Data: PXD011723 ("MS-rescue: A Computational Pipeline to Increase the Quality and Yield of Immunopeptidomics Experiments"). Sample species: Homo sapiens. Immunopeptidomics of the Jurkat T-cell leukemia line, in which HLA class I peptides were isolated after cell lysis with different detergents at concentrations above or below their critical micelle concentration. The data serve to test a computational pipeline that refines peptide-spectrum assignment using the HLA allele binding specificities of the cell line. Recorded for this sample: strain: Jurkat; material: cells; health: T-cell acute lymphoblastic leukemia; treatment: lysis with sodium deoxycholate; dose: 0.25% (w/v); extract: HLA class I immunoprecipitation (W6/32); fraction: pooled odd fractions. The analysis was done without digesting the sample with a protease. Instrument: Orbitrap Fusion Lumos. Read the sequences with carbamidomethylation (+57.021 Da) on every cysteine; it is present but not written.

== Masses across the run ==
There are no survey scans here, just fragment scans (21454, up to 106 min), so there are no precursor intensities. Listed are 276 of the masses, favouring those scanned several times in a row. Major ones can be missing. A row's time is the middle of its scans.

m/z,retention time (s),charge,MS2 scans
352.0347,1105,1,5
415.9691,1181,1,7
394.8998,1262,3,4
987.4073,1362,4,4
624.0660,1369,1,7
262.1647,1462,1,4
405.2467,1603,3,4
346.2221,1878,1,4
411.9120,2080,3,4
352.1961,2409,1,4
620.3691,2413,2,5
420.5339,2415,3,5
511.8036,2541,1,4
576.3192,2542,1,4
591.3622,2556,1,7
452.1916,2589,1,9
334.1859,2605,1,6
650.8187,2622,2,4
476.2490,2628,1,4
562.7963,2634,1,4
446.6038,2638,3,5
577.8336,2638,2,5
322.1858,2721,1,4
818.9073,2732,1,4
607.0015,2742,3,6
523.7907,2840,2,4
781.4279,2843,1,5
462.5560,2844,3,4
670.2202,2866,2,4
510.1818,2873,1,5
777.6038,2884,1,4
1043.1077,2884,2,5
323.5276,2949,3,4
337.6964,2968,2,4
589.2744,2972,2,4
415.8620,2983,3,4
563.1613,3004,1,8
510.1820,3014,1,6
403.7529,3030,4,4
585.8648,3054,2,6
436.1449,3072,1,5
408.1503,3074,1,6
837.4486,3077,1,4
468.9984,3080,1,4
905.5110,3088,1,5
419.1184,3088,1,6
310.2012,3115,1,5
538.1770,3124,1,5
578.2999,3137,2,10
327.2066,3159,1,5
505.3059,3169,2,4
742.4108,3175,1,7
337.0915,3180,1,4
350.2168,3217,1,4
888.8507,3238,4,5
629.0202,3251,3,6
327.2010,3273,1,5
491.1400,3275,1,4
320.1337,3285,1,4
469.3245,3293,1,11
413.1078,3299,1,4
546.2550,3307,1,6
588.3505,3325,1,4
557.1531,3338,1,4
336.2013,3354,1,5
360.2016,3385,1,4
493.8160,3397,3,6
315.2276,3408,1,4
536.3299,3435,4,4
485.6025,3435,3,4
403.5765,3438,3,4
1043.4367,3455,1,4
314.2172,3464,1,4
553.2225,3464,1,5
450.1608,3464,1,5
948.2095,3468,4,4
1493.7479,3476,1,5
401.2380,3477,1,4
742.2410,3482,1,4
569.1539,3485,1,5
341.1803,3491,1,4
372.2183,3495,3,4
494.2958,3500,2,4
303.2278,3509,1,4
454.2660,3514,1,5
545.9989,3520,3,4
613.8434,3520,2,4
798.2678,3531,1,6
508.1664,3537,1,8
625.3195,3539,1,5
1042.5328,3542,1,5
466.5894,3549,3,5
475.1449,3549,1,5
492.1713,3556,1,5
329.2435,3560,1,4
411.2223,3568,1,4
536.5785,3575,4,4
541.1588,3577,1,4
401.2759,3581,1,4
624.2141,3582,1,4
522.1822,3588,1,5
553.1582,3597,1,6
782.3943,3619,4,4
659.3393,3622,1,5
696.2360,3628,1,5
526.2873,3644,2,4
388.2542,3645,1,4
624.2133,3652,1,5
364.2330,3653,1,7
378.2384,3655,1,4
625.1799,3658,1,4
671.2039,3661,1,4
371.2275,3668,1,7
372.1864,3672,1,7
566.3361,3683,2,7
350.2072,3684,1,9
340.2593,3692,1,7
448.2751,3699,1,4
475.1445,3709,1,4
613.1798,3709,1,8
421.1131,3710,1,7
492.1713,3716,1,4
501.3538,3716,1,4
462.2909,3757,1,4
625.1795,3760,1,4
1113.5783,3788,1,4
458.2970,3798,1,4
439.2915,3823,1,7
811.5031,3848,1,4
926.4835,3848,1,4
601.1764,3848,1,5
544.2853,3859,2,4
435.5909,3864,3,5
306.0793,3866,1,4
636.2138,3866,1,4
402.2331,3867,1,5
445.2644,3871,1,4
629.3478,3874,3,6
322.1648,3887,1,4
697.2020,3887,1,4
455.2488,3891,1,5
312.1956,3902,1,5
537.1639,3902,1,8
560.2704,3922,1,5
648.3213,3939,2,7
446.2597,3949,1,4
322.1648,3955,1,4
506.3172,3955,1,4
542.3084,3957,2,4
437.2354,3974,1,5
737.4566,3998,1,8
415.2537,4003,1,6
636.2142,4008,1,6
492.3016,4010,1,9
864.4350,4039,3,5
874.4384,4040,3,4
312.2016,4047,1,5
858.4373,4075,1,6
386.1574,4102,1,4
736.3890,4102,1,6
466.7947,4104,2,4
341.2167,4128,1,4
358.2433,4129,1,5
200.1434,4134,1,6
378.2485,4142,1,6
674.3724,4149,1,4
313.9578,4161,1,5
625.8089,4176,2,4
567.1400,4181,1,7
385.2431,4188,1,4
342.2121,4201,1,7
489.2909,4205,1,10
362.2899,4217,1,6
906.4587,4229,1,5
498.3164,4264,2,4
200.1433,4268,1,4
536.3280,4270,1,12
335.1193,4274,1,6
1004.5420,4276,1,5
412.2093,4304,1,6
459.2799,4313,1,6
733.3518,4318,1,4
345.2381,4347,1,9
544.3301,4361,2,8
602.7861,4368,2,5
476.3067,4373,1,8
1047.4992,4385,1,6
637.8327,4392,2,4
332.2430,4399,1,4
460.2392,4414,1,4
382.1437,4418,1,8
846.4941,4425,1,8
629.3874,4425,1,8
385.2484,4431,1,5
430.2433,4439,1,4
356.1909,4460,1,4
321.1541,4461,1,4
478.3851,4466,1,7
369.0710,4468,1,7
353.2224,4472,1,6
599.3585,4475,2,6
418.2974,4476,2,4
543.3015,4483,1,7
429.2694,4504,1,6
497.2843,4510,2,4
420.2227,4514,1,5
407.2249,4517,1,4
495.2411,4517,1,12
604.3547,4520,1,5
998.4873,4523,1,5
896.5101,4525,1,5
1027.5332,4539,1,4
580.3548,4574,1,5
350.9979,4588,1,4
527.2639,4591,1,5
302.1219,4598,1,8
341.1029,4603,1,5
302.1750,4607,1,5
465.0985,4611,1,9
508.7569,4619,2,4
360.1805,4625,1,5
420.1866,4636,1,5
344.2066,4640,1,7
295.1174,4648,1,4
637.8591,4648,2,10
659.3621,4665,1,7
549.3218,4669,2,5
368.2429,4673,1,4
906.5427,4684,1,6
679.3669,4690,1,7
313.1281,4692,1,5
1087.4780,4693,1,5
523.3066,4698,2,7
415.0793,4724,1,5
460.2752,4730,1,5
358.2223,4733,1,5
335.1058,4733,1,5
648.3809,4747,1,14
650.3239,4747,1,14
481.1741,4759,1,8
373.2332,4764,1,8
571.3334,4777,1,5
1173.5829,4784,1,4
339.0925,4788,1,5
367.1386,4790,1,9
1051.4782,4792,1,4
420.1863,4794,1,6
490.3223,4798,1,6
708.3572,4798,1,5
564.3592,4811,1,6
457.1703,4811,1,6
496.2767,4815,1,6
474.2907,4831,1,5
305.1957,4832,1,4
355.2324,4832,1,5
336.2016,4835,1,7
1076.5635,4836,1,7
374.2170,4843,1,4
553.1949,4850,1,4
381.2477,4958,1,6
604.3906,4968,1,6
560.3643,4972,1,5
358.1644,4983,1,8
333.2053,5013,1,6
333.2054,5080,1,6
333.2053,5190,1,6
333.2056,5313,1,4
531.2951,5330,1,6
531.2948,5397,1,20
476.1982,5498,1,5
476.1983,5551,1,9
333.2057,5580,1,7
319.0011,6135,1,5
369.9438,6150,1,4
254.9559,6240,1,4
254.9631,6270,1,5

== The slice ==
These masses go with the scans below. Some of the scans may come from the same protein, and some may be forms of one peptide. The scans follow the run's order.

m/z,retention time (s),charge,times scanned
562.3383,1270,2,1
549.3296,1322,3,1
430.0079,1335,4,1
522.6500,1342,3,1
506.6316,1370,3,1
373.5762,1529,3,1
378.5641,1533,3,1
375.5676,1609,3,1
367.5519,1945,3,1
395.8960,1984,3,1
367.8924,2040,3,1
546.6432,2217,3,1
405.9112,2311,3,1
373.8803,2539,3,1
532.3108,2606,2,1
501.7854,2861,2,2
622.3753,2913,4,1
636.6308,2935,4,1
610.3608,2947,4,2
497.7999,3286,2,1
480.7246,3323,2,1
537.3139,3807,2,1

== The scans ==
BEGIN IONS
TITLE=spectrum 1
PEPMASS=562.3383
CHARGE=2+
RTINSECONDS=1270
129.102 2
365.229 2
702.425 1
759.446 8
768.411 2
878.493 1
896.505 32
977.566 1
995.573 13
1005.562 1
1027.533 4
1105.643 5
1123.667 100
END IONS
First choice: KVHGSLARAGK, confident
Fragment ions:
mz,ion
1123.67,parent
896.51,y9
995.57,y10
759.45,y8
129.10,y1-H2O
365.23,b3
702.43,y7
878.49,y9-H2O
977.57,b10

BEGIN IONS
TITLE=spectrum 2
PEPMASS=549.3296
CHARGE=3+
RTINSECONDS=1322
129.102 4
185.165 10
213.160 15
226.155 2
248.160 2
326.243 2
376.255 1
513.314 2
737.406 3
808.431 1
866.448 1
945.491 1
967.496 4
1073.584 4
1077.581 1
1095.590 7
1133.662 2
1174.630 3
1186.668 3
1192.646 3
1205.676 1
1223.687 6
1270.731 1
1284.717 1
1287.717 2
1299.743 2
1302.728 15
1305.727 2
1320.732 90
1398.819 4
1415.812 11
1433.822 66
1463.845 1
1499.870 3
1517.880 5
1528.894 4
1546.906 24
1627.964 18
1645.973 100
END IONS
First choice: VLLPKKTESHHKTK, confident
Fragment ions:
mz,ion
1645.97,parent
1320.73,y11
1433.82,y12
1546.91,y13
213.16,b2
1302.73,y11-H2O
1415.81,y12-H2O
185.17,a2
1095.59,y9
1223.69,y10
1398.82,b12
129.10,y1-H2O
967.50,y8
1528.89,y13-H2O
737.41,y6
1499.87,b13
513.31,y4
226.16,PK internal
248.16,y2
1133.66,b10
326.24,b3
1270.73,b11
1077.58,y9-H2O
376.26,y3
866.45,y7
1205.68,y10-H2O

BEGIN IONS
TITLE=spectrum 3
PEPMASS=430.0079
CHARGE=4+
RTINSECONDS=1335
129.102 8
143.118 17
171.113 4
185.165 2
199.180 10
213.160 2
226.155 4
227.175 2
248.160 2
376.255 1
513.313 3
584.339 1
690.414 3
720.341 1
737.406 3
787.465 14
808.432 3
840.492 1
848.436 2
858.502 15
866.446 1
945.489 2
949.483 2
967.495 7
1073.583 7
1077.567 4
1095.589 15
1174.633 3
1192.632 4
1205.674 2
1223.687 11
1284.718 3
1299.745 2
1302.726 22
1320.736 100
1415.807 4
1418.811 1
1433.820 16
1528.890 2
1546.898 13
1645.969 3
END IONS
Compared with scan 2, this peptide measures about 71.04 Da heavier. The peaks in common include scan 2's y6, y7, y8, y9, y10, y11, y12 and y13.
First choice: AVLLPKKTESHHKTK, confident
Fragment ions:
mz,ion
1320.74,y11
1302.73,y11-H2O
143.12,a2
1433.82,y12
1095.59,y9
1546.90,y13
1223.69,y10
199.18,LL-CO internal
129.10,y1-H2O
967.50,y8
171.11,b2
1415.81,y12-H2O
226.16,PK internal
737.41,y6
1645.97,y14
513.31,y4
227.18,LL internal
1528.89,y13-H2O
1205.67,y10-H2O
213.16,VL internal
248.16,y2
848.44,y7-H2O
185.17,VL-CO internal
949.48,y8-H2O
866.45,y7
376.26,y3
584.34,PKKTE internal

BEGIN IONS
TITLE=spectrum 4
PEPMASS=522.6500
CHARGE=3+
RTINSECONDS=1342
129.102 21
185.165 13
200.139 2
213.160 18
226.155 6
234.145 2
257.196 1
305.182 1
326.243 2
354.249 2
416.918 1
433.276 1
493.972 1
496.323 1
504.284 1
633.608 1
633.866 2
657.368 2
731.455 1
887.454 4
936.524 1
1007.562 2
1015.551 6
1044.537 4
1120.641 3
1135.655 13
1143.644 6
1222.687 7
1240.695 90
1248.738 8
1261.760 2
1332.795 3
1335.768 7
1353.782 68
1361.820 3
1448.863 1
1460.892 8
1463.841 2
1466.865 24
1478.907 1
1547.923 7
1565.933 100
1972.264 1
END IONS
First choice: VLLPKKTESHKAKS, confident
Fragment ions:
mz,ion
1565.93,parent
1240.70,y11
1353.78,y12
1466.87,y13
213.16,b2
185.17,a2
1460.89,b13
1222.69,y11-H2O
1335.77,y12-H2O
1143.64,y10
226.16,PK internal
1015.55,y9
887.45,y8
1332.80,b12
200.14,KA internal
1261.76,b11
234.15,y2
657.37,y6
354.25,PKK internal
326.24,b3
1448.86,y13-H2O
433.28,y4
305.18,y3
257.20,KK internal

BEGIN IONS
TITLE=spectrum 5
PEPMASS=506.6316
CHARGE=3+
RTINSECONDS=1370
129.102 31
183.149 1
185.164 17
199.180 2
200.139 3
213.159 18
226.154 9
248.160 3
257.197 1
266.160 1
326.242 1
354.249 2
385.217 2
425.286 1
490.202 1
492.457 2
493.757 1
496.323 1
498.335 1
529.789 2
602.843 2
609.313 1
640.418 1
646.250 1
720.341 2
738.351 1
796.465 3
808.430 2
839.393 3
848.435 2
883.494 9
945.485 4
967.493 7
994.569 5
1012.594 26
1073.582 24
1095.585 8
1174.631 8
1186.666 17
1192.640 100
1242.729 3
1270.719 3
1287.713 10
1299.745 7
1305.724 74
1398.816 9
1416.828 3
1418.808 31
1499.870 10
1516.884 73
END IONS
Relative to scan 2, the neutral mass is about 128.09 Da lighter. Recurring here: that scan's b2, b3, b11 and b12. Shifted by that mass: that scan's y3 to 248.16 (y2 here), y4 to 385.22 (y3 here), y6 to 609.31 (y5 here), y7 to 738.35 (y6 here), y8 to 839.39 (y7 here).
First choice: VLLPKKTESHHKT, confident
Fragment ions:
mz,ion
1192.64,y10
1305.72,y11
1418.81,y12
213.16,b2
185.16,a2
1287.71,y11-H2O
1398.82,b12
226.15,PK internal
1174.63,y10-H2O
1095.59,y9
967.49,y8
1242.73,a11
248.16,y2
1270.72,b11
839.39,y7
385.22,y3
720.34,y6-H2O
354.25,PKK internal
266.16,HK internal
609.31,y5
257.20,KK internal
326.24,b3
738.35,y6

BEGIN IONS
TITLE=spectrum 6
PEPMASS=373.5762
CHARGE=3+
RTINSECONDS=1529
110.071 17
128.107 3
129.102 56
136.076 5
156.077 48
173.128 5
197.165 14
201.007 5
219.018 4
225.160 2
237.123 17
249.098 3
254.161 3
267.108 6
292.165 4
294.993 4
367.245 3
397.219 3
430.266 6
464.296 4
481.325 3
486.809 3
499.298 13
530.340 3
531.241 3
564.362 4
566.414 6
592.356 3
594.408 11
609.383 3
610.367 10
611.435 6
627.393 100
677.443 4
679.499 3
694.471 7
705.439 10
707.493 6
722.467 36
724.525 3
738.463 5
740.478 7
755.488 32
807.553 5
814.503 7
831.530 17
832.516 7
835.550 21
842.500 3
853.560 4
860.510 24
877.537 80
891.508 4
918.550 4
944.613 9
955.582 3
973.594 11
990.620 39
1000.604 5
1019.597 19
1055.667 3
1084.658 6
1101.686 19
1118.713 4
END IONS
First choice: KLPRKVLQH, fairly confident
Fragment ions:
mz,ion
877.54,y7
156.08,y1
990.62,y8
722.47,PRKVLQ internal
860.51,y7-NH3
110.07,imm. H
973.59,y8-NH3
594.41,PRKVL internal
267.11,y2-NH3
1118.71,parent
481.33,PRKV internal
397.22,y3
367.25,LPR internal
225.16,b2-NH3

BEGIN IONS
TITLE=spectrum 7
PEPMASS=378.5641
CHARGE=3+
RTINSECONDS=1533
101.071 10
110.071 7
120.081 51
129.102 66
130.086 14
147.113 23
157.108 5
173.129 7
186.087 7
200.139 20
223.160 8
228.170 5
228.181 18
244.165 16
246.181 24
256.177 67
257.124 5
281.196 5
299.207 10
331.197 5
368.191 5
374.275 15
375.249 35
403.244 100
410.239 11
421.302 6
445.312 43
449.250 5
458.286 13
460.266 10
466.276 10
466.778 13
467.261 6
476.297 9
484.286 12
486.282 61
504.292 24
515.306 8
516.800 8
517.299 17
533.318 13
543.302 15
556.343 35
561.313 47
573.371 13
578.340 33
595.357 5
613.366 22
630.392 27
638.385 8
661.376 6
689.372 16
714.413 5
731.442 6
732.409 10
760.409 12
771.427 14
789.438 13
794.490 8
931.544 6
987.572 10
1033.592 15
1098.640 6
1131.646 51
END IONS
First choice: RVFTGQAKVK, confident
Fragment ions:
mz,ion
403.24,b3
256.18,b2
129.10,y1-H2O
486.28,b4-H2O
120.08,b2-NH3²⁺
561.31,b5
445.31,y4
556.34,y5-NH3
375.25,a3
630.39,y6
246.18,y2
504.29,b4
147.11,y1
613.37,y6-NH3
200.14,AK internal
228.18,a2
689.37,b6
543.30,b5-H2O
374.28,y3
130.09,y1-NH3
533.32,a5
573.37,y5
760.41,b7
732.41,a7
987.57,b9
101.07,imm. Q
299.21,AKV internal
476.30,a4
223.16,y4²⁺
186.09,GQ internal
661.38,a6
731.44,y7
228.17,y2-H2O
257.12,GQA internal
714.41,y7-NH3

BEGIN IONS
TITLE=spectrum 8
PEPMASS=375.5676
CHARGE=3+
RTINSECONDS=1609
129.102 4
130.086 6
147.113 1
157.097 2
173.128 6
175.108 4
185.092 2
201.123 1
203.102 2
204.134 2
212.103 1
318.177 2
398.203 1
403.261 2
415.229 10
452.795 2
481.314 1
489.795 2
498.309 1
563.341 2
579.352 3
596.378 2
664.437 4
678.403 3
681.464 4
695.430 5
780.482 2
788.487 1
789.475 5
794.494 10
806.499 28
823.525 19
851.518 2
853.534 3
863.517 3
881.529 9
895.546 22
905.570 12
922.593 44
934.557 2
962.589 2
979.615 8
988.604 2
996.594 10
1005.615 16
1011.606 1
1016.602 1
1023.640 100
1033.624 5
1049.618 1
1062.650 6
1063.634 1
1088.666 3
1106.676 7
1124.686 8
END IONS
First choice: TTVPRRLGPK, confident
Fragment ions:
mz,ion
1023.64,y9
922.59,y8
806.50,b7-H2O
823.53,y7
905.57,y8-NH3
881.53,b8
1124.69,parent
173.13,TV-CO internal
130.09,y1-NH3
129.10,y1-H2O
175.11,a2
863.52,b8-H2O
853.53,a8
203.10,b2
489.80,b9²⁺
185.09,b2-H2O
201.12,TV internal
147.11,y1

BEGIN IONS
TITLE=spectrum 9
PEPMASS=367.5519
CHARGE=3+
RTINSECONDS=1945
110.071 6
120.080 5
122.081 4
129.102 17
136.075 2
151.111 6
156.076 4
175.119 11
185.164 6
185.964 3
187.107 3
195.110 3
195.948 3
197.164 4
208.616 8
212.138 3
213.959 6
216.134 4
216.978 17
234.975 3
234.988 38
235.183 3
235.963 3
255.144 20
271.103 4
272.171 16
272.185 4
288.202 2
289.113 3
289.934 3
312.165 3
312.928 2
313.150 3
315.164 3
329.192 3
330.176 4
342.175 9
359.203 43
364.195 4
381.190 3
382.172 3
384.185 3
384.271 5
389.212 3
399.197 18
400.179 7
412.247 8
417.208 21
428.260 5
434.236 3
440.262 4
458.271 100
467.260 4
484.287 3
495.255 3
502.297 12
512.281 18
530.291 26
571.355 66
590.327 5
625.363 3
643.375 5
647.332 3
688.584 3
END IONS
First choice: KSNSIIVSPR, confident
Fragment ions:
mz,ion
458.27,y4
571.36,y5
359.20,y3
530.29,b5
417.21,b4
255.14,y2-NH3
512.28,b5-H2O
399.20,b4-H2O
272.17,y2
502.30,a5
175.12,y1
342.18,y3-NH3
400.18,b4-NH3
643.38,b6
330.18,b3
271.10,SNS-H2O internal
440.26,y4-H2O
216.13,b2
313.15,b3-NH3
289.11,SNS internal
187.11,VS internal
312.17,b3-H2O
389.21,a4
315.16,NSI internal
625.36,b6-H2O

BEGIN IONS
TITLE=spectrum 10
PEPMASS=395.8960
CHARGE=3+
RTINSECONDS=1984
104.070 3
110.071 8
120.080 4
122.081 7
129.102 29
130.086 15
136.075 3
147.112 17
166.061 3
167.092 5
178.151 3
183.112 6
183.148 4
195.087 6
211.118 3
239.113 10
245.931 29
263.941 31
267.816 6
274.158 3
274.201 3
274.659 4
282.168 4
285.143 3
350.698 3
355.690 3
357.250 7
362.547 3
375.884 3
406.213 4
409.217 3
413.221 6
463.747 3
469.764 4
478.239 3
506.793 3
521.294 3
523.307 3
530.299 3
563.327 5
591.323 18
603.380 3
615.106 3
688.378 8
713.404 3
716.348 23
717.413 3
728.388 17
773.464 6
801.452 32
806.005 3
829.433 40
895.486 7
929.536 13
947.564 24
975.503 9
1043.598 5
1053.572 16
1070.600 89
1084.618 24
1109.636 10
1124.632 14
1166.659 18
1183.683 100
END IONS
First choice: THSSRFIPLK, confident
Fragment ions:
mz,ion
829.43,b7
129.10,y1-H2O
947.56,y8
1084.62,y9
716.35,b6
147.11,y1
130.09,y1-NH3
239.11,b2
110.07,imm. H
357.25,y3
120.08,imm. F
406.21,b7-H2O²⁺
478.24,SSRF internal
211.12,a2
285.14,b5²⁺
463.75,b8²⁺

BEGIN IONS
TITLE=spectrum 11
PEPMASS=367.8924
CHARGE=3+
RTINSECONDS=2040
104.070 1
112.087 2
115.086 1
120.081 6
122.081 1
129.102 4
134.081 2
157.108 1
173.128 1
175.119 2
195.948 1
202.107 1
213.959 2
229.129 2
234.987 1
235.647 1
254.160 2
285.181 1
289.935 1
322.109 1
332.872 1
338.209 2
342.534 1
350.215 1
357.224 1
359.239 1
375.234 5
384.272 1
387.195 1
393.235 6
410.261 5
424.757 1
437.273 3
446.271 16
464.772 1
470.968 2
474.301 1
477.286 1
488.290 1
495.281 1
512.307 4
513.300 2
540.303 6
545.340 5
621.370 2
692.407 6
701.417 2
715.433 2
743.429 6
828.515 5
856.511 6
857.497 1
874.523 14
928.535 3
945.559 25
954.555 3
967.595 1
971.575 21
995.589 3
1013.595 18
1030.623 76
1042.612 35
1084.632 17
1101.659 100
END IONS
First choice: RPRFVSLRA, confident
Fragment ions:
mz,ion
1101.66,parent
945.56,y8
446.27,y4
540.30,b4-NH3
692.41,y6
856.51,b7
393.24,b3-NH3
120.08,imm. F
743.43,b6
410.26,b3
545.34,y5
828.52,a7
995.59,b8-NH3
928.54,y8-NH3
229.13,y2-NH3
254.16,b2
112.09,imm. R-NH3
715.43,a6
359.24,y3
424.76,y7²⁺
464.77,y8-NH3²⁺
357.22,SLR internal

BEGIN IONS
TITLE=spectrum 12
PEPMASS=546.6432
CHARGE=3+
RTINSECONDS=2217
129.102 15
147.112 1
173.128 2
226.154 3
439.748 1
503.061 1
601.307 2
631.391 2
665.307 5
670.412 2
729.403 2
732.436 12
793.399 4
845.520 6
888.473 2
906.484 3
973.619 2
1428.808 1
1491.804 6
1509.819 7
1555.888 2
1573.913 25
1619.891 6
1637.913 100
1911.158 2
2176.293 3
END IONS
First choice: RVM[+15.9949]FDKITSRIQK, fairly confident
Fragment ions:
mz,ion
1637.91,parent
129.10,y1-H2O
732.44,y6
845.52,y7
1491.80,b12
665.31,b5
793.40,b6
906.48,b7
888.47,b7-H2O
631.39,y5
973.62,y8
601.31,b5-CH4SO
729.40,b6-CH4SO
147.11,y1

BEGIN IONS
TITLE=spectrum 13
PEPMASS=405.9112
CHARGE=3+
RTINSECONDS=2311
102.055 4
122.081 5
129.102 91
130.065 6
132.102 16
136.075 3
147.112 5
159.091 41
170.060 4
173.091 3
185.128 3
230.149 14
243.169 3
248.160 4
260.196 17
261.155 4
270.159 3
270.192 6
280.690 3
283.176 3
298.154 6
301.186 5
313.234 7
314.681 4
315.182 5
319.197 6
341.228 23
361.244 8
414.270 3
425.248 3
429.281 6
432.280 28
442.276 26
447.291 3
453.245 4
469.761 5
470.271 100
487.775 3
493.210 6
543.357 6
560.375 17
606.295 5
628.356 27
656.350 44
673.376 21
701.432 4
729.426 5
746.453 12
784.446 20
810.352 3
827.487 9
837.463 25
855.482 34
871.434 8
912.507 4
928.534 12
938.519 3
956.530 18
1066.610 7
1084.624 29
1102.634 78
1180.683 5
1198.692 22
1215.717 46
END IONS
First choice: RLAEWKATKL, confident
Fragment ions:
mz,ion
470.27,b4
1215.72,parent
656.35,b5
159.09,imm. W
855.48,b7
1084.62,b9
432.28,y4
628.36,a5
442.28,a4
837.46,b7-H2O
341.23,b3
784.45,b6
956.53,b8
560.38,y5
260.20,y2
132.10,y1
230.15,TK internal
746.45,y6
928.53,a8
827.49,a7
361.24,y3
1066.61,b9-H2O
313.23,a3
270.19,b2
429.28,KATK internal
729.43,y6-NH3
301.19,KAT internal
469.76,b8-H2O²⁺
315.18,WK internal
102.06,imm. E
453.25,b4-NH3
280.69,y5²⁺
938.52,b8-H2O
414.27,y4-H2O
185.13,LA internal
243.17,y2-NH3
173.09,AT internal
283.18,KAT-H2O internal

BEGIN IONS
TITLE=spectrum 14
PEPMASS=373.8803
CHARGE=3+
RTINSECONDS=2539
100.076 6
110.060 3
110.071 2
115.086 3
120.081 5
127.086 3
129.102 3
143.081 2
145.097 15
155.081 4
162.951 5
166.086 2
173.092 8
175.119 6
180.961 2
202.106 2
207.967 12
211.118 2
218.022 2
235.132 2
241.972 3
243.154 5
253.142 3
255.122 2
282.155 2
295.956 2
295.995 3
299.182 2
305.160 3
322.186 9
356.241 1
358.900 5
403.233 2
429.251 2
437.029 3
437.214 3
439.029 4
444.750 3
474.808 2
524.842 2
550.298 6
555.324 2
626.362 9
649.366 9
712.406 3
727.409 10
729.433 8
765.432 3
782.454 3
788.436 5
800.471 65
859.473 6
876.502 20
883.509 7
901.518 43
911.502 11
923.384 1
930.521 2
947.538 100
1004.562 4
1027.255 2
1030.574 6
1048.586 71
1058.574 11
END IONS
First choice: ATAARVIDRF, confident
Fragment ions:
mz,ion
947.54,y8
1048.59,y9
876.50,y7
145.10,a2
322.19,y2
649.37,y5
173.09,b2
1030.57,y9-H2O
859.47,y7-NH3
550.30,y4
120.08,imm. F
788.44,y6-NH3
155.08,b2-H2O
115.09,AA-CO internal
305.16,y2-NH3
437.21,y3
299.18,AAR internal
403.23,y6²⁺
143.08,AA internal
930.52,y8-NH3
166.09,y1

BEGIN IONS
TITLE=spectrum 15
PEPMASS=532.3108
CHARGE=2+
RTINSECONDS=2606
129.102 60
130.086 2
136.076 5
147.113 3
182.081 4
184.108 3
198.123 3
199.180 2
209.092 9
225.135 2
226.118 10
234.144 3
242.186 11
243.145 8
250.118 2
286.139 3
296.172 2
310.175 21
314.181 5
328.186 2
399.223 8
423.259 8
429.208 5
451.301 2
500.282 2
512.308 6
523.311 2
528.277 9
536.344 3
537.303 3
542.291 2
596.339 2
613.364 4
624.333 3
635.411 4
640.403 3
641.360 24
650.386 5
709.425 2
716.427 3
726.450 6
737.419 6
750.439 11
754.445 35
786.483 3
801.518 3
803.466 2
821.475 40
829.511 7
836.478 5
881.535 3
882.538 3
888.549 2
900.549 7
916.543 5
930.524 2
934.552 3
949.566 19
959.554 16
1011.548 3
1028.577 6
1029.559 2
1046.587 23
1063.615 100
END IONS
First choice: NKADVILKY, confident
Fragment ions:
mz,ion
1063.62,parent
821.48,y7
754.45,b7
641.36,b6
310.18,y2
949.57,y8
750.44,y6
242.19,LK internal
226.12,b2-NH3
528.28,b5
423.26,y3
399.22,ADVI internal
243.15,b2
737.42,b7-NH3
726.45,a7
136.08,imm. Y
314.18,b3
429.21,b4
635.41,y5
182.08,y1
613.36,a6
536.34,y4
882.54,b8
286.14,ADV internal
624.33,b6-NH3
328.19,DVI internal
225.14,b2-H2O
803.47,y7-H2O
296.17,b3-H2O
500.28,a5

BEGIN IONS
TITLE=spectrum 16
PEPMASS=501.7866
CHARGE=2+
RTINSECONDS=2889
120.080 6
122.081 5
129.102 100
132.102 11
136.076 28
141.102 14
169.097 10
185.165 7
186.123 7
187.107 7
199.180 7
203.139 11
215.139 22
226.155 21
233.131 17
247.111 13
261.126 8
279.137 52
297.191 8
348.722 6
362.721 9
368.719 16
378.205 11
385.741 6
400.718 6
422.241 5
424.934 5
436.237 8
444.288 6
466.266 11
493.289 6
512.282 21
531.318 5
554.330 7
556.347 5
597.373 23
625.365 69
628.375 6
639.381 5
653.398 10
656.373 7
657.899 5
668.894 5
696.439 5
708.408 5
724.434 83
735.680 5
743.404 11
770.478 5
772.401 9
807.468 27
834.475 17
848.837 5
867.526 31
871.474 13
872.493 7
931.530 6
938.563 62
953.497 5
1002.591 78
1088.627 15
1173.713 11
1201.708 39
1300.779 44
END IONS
First choice: APKSQIVM[+15.9949]L, confident
Fragment ions:
mz,ion
724.43,b7
625.37,b6
279.14,y2
867.53,y8-CH4SO
807.47,b8-CH4SO
597.37,a6
215.14,y2-CH4SO
512.28,b5
834.48,y7
141.10,a2
871.47,b8
132.10,y1
466.27,y8²⁺
378.21,y3
169.10,b2
653.40,PKSQIV internal
362.72,b7²⁺
297.19,b3
436.24,b8²⁺
261.13,y2-H2O
554.33,PKSQI internal
931.53,y8
770.48,y7-CH4SO
696.44,a7

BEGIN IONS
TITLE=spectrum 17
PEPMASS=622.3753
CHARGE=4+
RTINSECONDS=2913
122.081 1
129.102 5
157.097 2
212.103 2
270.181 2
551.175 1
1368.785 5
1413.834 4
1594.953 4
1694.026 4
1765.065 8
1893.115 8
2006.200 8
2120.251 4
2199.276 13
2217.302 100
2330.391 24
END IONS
First choice: GVLPNIQAVLLPKKTESHKAKSK, fairly confident
Fragment ions:
mz,ion
2217.30,y20
2330.39,y21
2199.28,y20-H2O
1893.12,y17
2006.20,y18
1765.07,y16
1368.79,y12
129.10,a2
2120.25,y19
1594.95,y14
1694.03,y15
212.10,PN internal
157.10,b2
270.18,b3

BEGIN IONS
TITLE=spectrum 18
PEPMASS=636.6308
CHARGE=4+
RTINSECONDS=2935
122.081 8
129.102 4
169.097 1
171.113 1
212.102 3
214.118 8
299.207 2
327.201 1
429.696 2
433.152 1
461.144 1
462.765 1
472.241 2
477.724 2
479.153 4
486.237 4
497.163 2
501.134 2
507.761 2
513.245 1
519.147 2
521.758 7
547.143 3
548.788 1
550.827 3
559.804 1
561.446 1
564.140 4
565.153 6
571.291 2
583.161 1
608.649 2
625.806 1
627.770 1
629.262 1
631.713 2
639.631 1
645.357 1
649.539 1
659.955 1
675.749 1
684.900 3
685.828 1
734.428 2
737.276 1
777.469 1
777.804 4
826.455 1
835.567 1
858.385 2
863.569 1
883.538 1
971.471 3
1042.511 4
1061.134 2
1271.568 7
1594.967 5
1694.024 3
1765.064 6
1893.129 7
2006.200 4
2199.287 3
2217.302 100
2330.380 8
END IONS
Against scan 17, this peptide measures about 57.02 Da heavier. Recurring here: that scan's y14, y15, y16, y17, y18, y20 and y21. Shifted by that mass: scan 17's b2 to 214.12 (b3 here), b3 to 327.20 (b4 here).
First choice: GGVLPNIQAVLLPKKTESHKAKSK, fairly confident
Fragment ions:
mz,ion
2217.30,y20
214.12,b3
2330.38,y21
1893.13,y17
1765.06,y16
1594.97,y14
2006.20,y18
129.10,y1-H2O
777.80,y21³⁺ iso1
2199.29,y20-H2O
1694.02,y15
212.10,PN internal
684.90,y12²⁺
631.71,y17³⁺
299.21,a4
171.11,AV internal
777.47,y21³⁺
327.20,b4

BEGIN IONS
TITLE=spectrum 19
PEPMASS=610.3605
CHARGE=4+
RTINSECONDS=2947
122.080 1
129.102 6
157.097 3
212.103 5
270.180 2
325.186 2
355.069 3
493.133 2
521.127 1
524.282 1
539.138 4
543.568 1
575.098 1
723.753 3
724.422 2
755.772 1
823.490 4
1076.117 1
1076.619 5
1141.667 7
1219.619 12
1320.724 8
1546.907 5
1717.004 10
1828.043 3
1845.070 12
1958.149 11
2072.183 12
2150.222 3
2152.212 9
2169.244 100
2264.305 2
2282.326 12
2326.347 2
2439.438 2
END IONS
First choice: GVLPNIQAVLLPKKTESHHKTK, fairly confident
Fragment ions:
mz,ion
2169.24,y19
1845.07,y16
2072.18,y18
2282.33,y20
1958.15,y17
1717.00,y15
2152.21,y19-NH3
1320.72,y11
1141.67,y20²⁺
129.10,a2
1546.91,y13
1076.62,y19-NH3²⁺
212.10,PN internal
823.49,y14²⁺
723.75,y19³⁺
1828.04,y16-NH3
157.10,b2
2264.31,y20-H2O
325.19,LPN internal
270.18,b3
524.28,PNIQA internal
1076.12,y19-H2O²⁺

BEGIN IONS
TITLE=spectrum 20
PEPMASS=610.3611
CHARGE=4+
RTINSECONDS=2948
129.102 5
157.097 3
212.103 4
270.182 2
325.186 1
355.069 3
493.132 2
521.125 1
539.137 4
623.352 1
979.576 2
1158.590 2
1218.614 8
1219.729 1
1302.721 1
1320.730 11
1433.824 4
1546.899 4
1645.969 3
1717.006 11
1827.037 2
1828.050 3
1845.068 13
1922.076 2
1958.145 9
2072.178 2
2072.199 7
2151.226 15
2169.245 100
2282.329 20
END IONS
The same precursor as scan 19 and at about the same time. Shared peaks include scan 19's y11, y13, y15, y16, y17, y18, y19 and y20.
First choice: GVLPNIQAVLLPKKTESHHKTK, fairly confident
Fragment ions:
mz,ion
2169.25,y19
2282.33,y20
2151.23,y19-H2O
1845.07,y16
1320.73,y11
1717.01,y15
1958.15,y17
2072.20,y18
129.10,a2
1546.90,y13
1433.82,y12
212.10,PN internal
1645.97,y14
1828.05,y16-NH3
157.10,b2
1827.04,y16-H2O
979.58,y17²⁺
270.18,b3
325.19,LPN internal
623.35,PNIQAV internal
1302.72,y11-H2O

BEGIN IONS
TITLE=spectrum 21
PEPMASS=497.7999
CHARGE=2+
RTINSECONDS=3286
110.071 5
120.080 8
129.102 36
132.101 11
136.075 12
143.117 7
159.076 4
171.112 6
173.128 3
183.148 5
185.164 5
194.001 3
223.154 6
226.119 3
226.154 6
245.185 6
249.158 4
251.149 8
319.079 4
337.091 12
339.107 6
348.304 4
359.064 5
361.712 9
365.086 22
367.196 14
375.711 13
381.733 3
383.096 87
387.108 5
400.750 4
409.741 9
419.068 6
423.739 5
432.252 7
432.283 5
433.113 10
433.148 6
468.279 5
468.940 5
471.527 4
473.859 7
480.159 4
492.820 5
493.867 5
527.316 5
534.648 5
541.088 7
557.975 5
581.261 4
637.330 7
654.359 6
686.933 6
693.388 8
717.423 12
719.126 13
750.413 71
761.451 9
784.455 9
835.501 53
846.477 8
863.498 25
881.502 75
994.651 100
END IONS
First choice: LPKEPQGII, fairly confident
Fragment ions:
mz,ion
881.50,y8
750.41,b7
835.50,a8
863.50,b8
367.20,b7-NH3²⁺
375.71,b7²⁺
132.10,y1
784.46,y7
693.39,b6
846.48,b8-NH3
637.33,PKEPQG internal
432.25,b8²⁺
245.19,y2
468.28,b4
423.74,b8-NH3²⁺
527.32,y5
183.15,a2

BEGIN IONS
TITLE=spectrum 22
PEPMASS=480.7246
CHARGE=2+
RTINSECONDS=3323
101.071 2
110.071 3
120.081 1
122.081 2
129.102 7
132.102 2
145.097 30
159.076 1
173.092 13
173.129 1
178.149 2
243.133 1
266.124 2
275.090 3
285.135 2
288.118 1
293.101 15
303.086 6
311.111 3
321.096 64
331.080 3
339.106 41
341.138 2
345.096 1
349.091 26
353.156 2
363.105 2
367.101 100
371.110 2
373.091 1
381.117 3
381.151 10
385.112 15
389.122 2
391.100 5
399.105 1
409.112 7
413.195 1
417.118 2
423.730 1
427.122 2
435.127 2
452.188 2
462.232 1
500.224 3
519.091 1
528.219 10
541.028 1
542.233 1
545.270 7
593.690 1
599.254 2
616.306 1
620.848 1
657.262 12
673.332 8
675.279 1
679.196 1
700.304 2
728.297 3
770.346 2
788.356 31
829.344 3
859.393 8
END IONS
First choice: TADGAHFEL, confident
Fragment ions:
mz,ion
788.36,y7
145.10,a2
173.09,b2
381.15,DGAH internal
673.33,y6
859.39,y8
545.27,y4
110.07,imm. H
829.34,b8
132.10,y1
770.35,y7-H2O
266.12,GAH internal
700.30,b7
120.08,imm. F
243.13,y2-H2O
616.31,y5
413.20,GAHF internal
288.12,b3

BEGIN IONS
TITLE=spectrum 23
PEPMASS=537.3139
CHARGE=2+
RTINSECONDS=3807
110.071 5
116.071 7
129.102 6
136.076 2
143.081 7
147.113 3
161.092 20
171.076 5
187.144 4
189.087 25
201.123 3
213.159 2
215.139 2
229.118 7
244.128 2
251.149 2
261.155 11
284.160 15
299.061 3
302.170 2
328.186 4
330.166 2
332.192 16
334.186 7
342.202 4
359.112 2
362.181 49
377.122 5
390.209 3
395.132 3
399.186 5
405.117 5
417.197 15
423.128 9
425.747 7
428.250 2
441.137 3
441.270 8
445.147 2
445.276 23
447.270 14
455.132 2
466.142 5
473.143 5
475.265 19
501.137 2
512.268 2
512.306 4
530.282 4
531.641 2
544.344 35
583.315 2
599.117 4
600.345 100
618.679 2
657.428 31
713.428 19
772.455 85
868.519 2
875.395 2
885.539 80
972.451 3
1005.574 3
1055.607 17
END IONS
First choice: STLDIVLANK, confident
Fragment ions:
mz,ion
772.46,y7
885.54,y8
544.34,y5
657.43,y6
189.09,b2
445.28,y4
161.09,a2
332.19,y3
284.16,b3-H2O
417.20,b4
261.16,y2
441.27,LDIV internal
229.12,LD internal
129.10,y1-H2O
171.08,b2-H2O
399.19,b4-H2O
328.19,DIV internal
187.14,TL-CO internal
530.28,b5
342.20,LDI internal
147.11,y1
201.12,LD-CO internal
244.13,y2-NH3
512.27,b5-H2O
330.17,TLD internal
215.14,TL internal
213.16,IV internal
302.17,b3
428.25,y4-NH3
868.52,y8-NH3

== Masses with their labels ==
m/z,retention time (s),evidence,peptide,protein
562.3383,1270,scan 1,KVHGSLARAGK,FAU
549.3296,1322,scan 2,VLLPKKTESHHKTK,H2AC14
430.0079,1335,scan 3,AVLLPKKTESHHKTK,H2AC14
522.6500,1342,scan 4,VLLPKKTESHKAKS,H2AC20
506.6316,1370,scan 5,VLLPKKTESHHKT,H2AC14
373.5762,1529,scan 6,KLPRKVLQH,SPACA9
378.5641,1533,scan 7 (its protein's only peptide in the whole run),RVFTGQAKVK,TRMT1 (rests on one peptide)
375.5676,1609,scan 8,TTVPRRLGPK,RPS6
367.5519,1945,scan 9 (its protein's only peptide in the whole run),KSNSIIVSPR,ERCC1 (rests on one peptide)
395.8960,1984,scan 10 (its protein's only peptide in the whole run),THSSRFIPLK,RPS15 (rests on one peptide)
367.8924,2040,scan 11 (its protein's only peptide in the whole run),RPRFVSLRA,MRPL57 (rests on one peptide)
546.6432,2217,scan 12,RVM[+15.9949]FDKITSRIQK,RRM1
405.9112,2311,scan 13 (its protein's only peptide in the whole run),RLAEWKATKL,PDCL3 (rests on one peptide)
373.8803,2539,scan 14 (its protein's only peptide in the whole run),ATAARVIDRF,AATF (rests on one peptide)
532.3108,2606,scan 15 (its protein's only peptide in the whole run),NKADVILKY,EIF1AY (or a close relative) (rests on one peptide)
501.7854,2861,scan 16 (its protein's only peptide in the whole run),APKSQIVM[+15.9949]L,PNPT1 (rests on one peptide)
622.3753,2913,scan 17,GVLPNIQAVLLPKKTESHKAKSK,H2AC20
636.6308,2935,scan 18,GGVLPNIQAVLLPKKTESHKAKSK,H2AC20
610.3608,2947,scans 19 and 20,GVLPNIQAVLLPKKTESHHKTK,H2AC14
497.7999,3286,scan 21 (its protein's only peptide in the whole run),LPKEPQGII,EXOSC10 (rests on one peptide)
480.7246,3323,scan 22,TADGAHFEL,CHERP
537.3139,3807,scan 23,STLDIVLANK,RRM1

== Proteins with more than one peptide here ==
- Scans 2, 3, 5, 19 and 20: 4 peptides of Histone H2A type 1-J (H2AC14, Q99878). These scans cover residues 107-128 of its 128 residues.
- Scans 4, 17 and 18: 3 peptides of Histone H2A type 2-C (H2AC20, Q16777). These scans cover residues 106-129 of its 129 residues.
- Scans 12 and 23: 2 peptides of Ribonucleoside-diphosphate reductase large subunit (RRM1, P23921). These scans cover residues 12-24 and 119-128 of its 792 residues.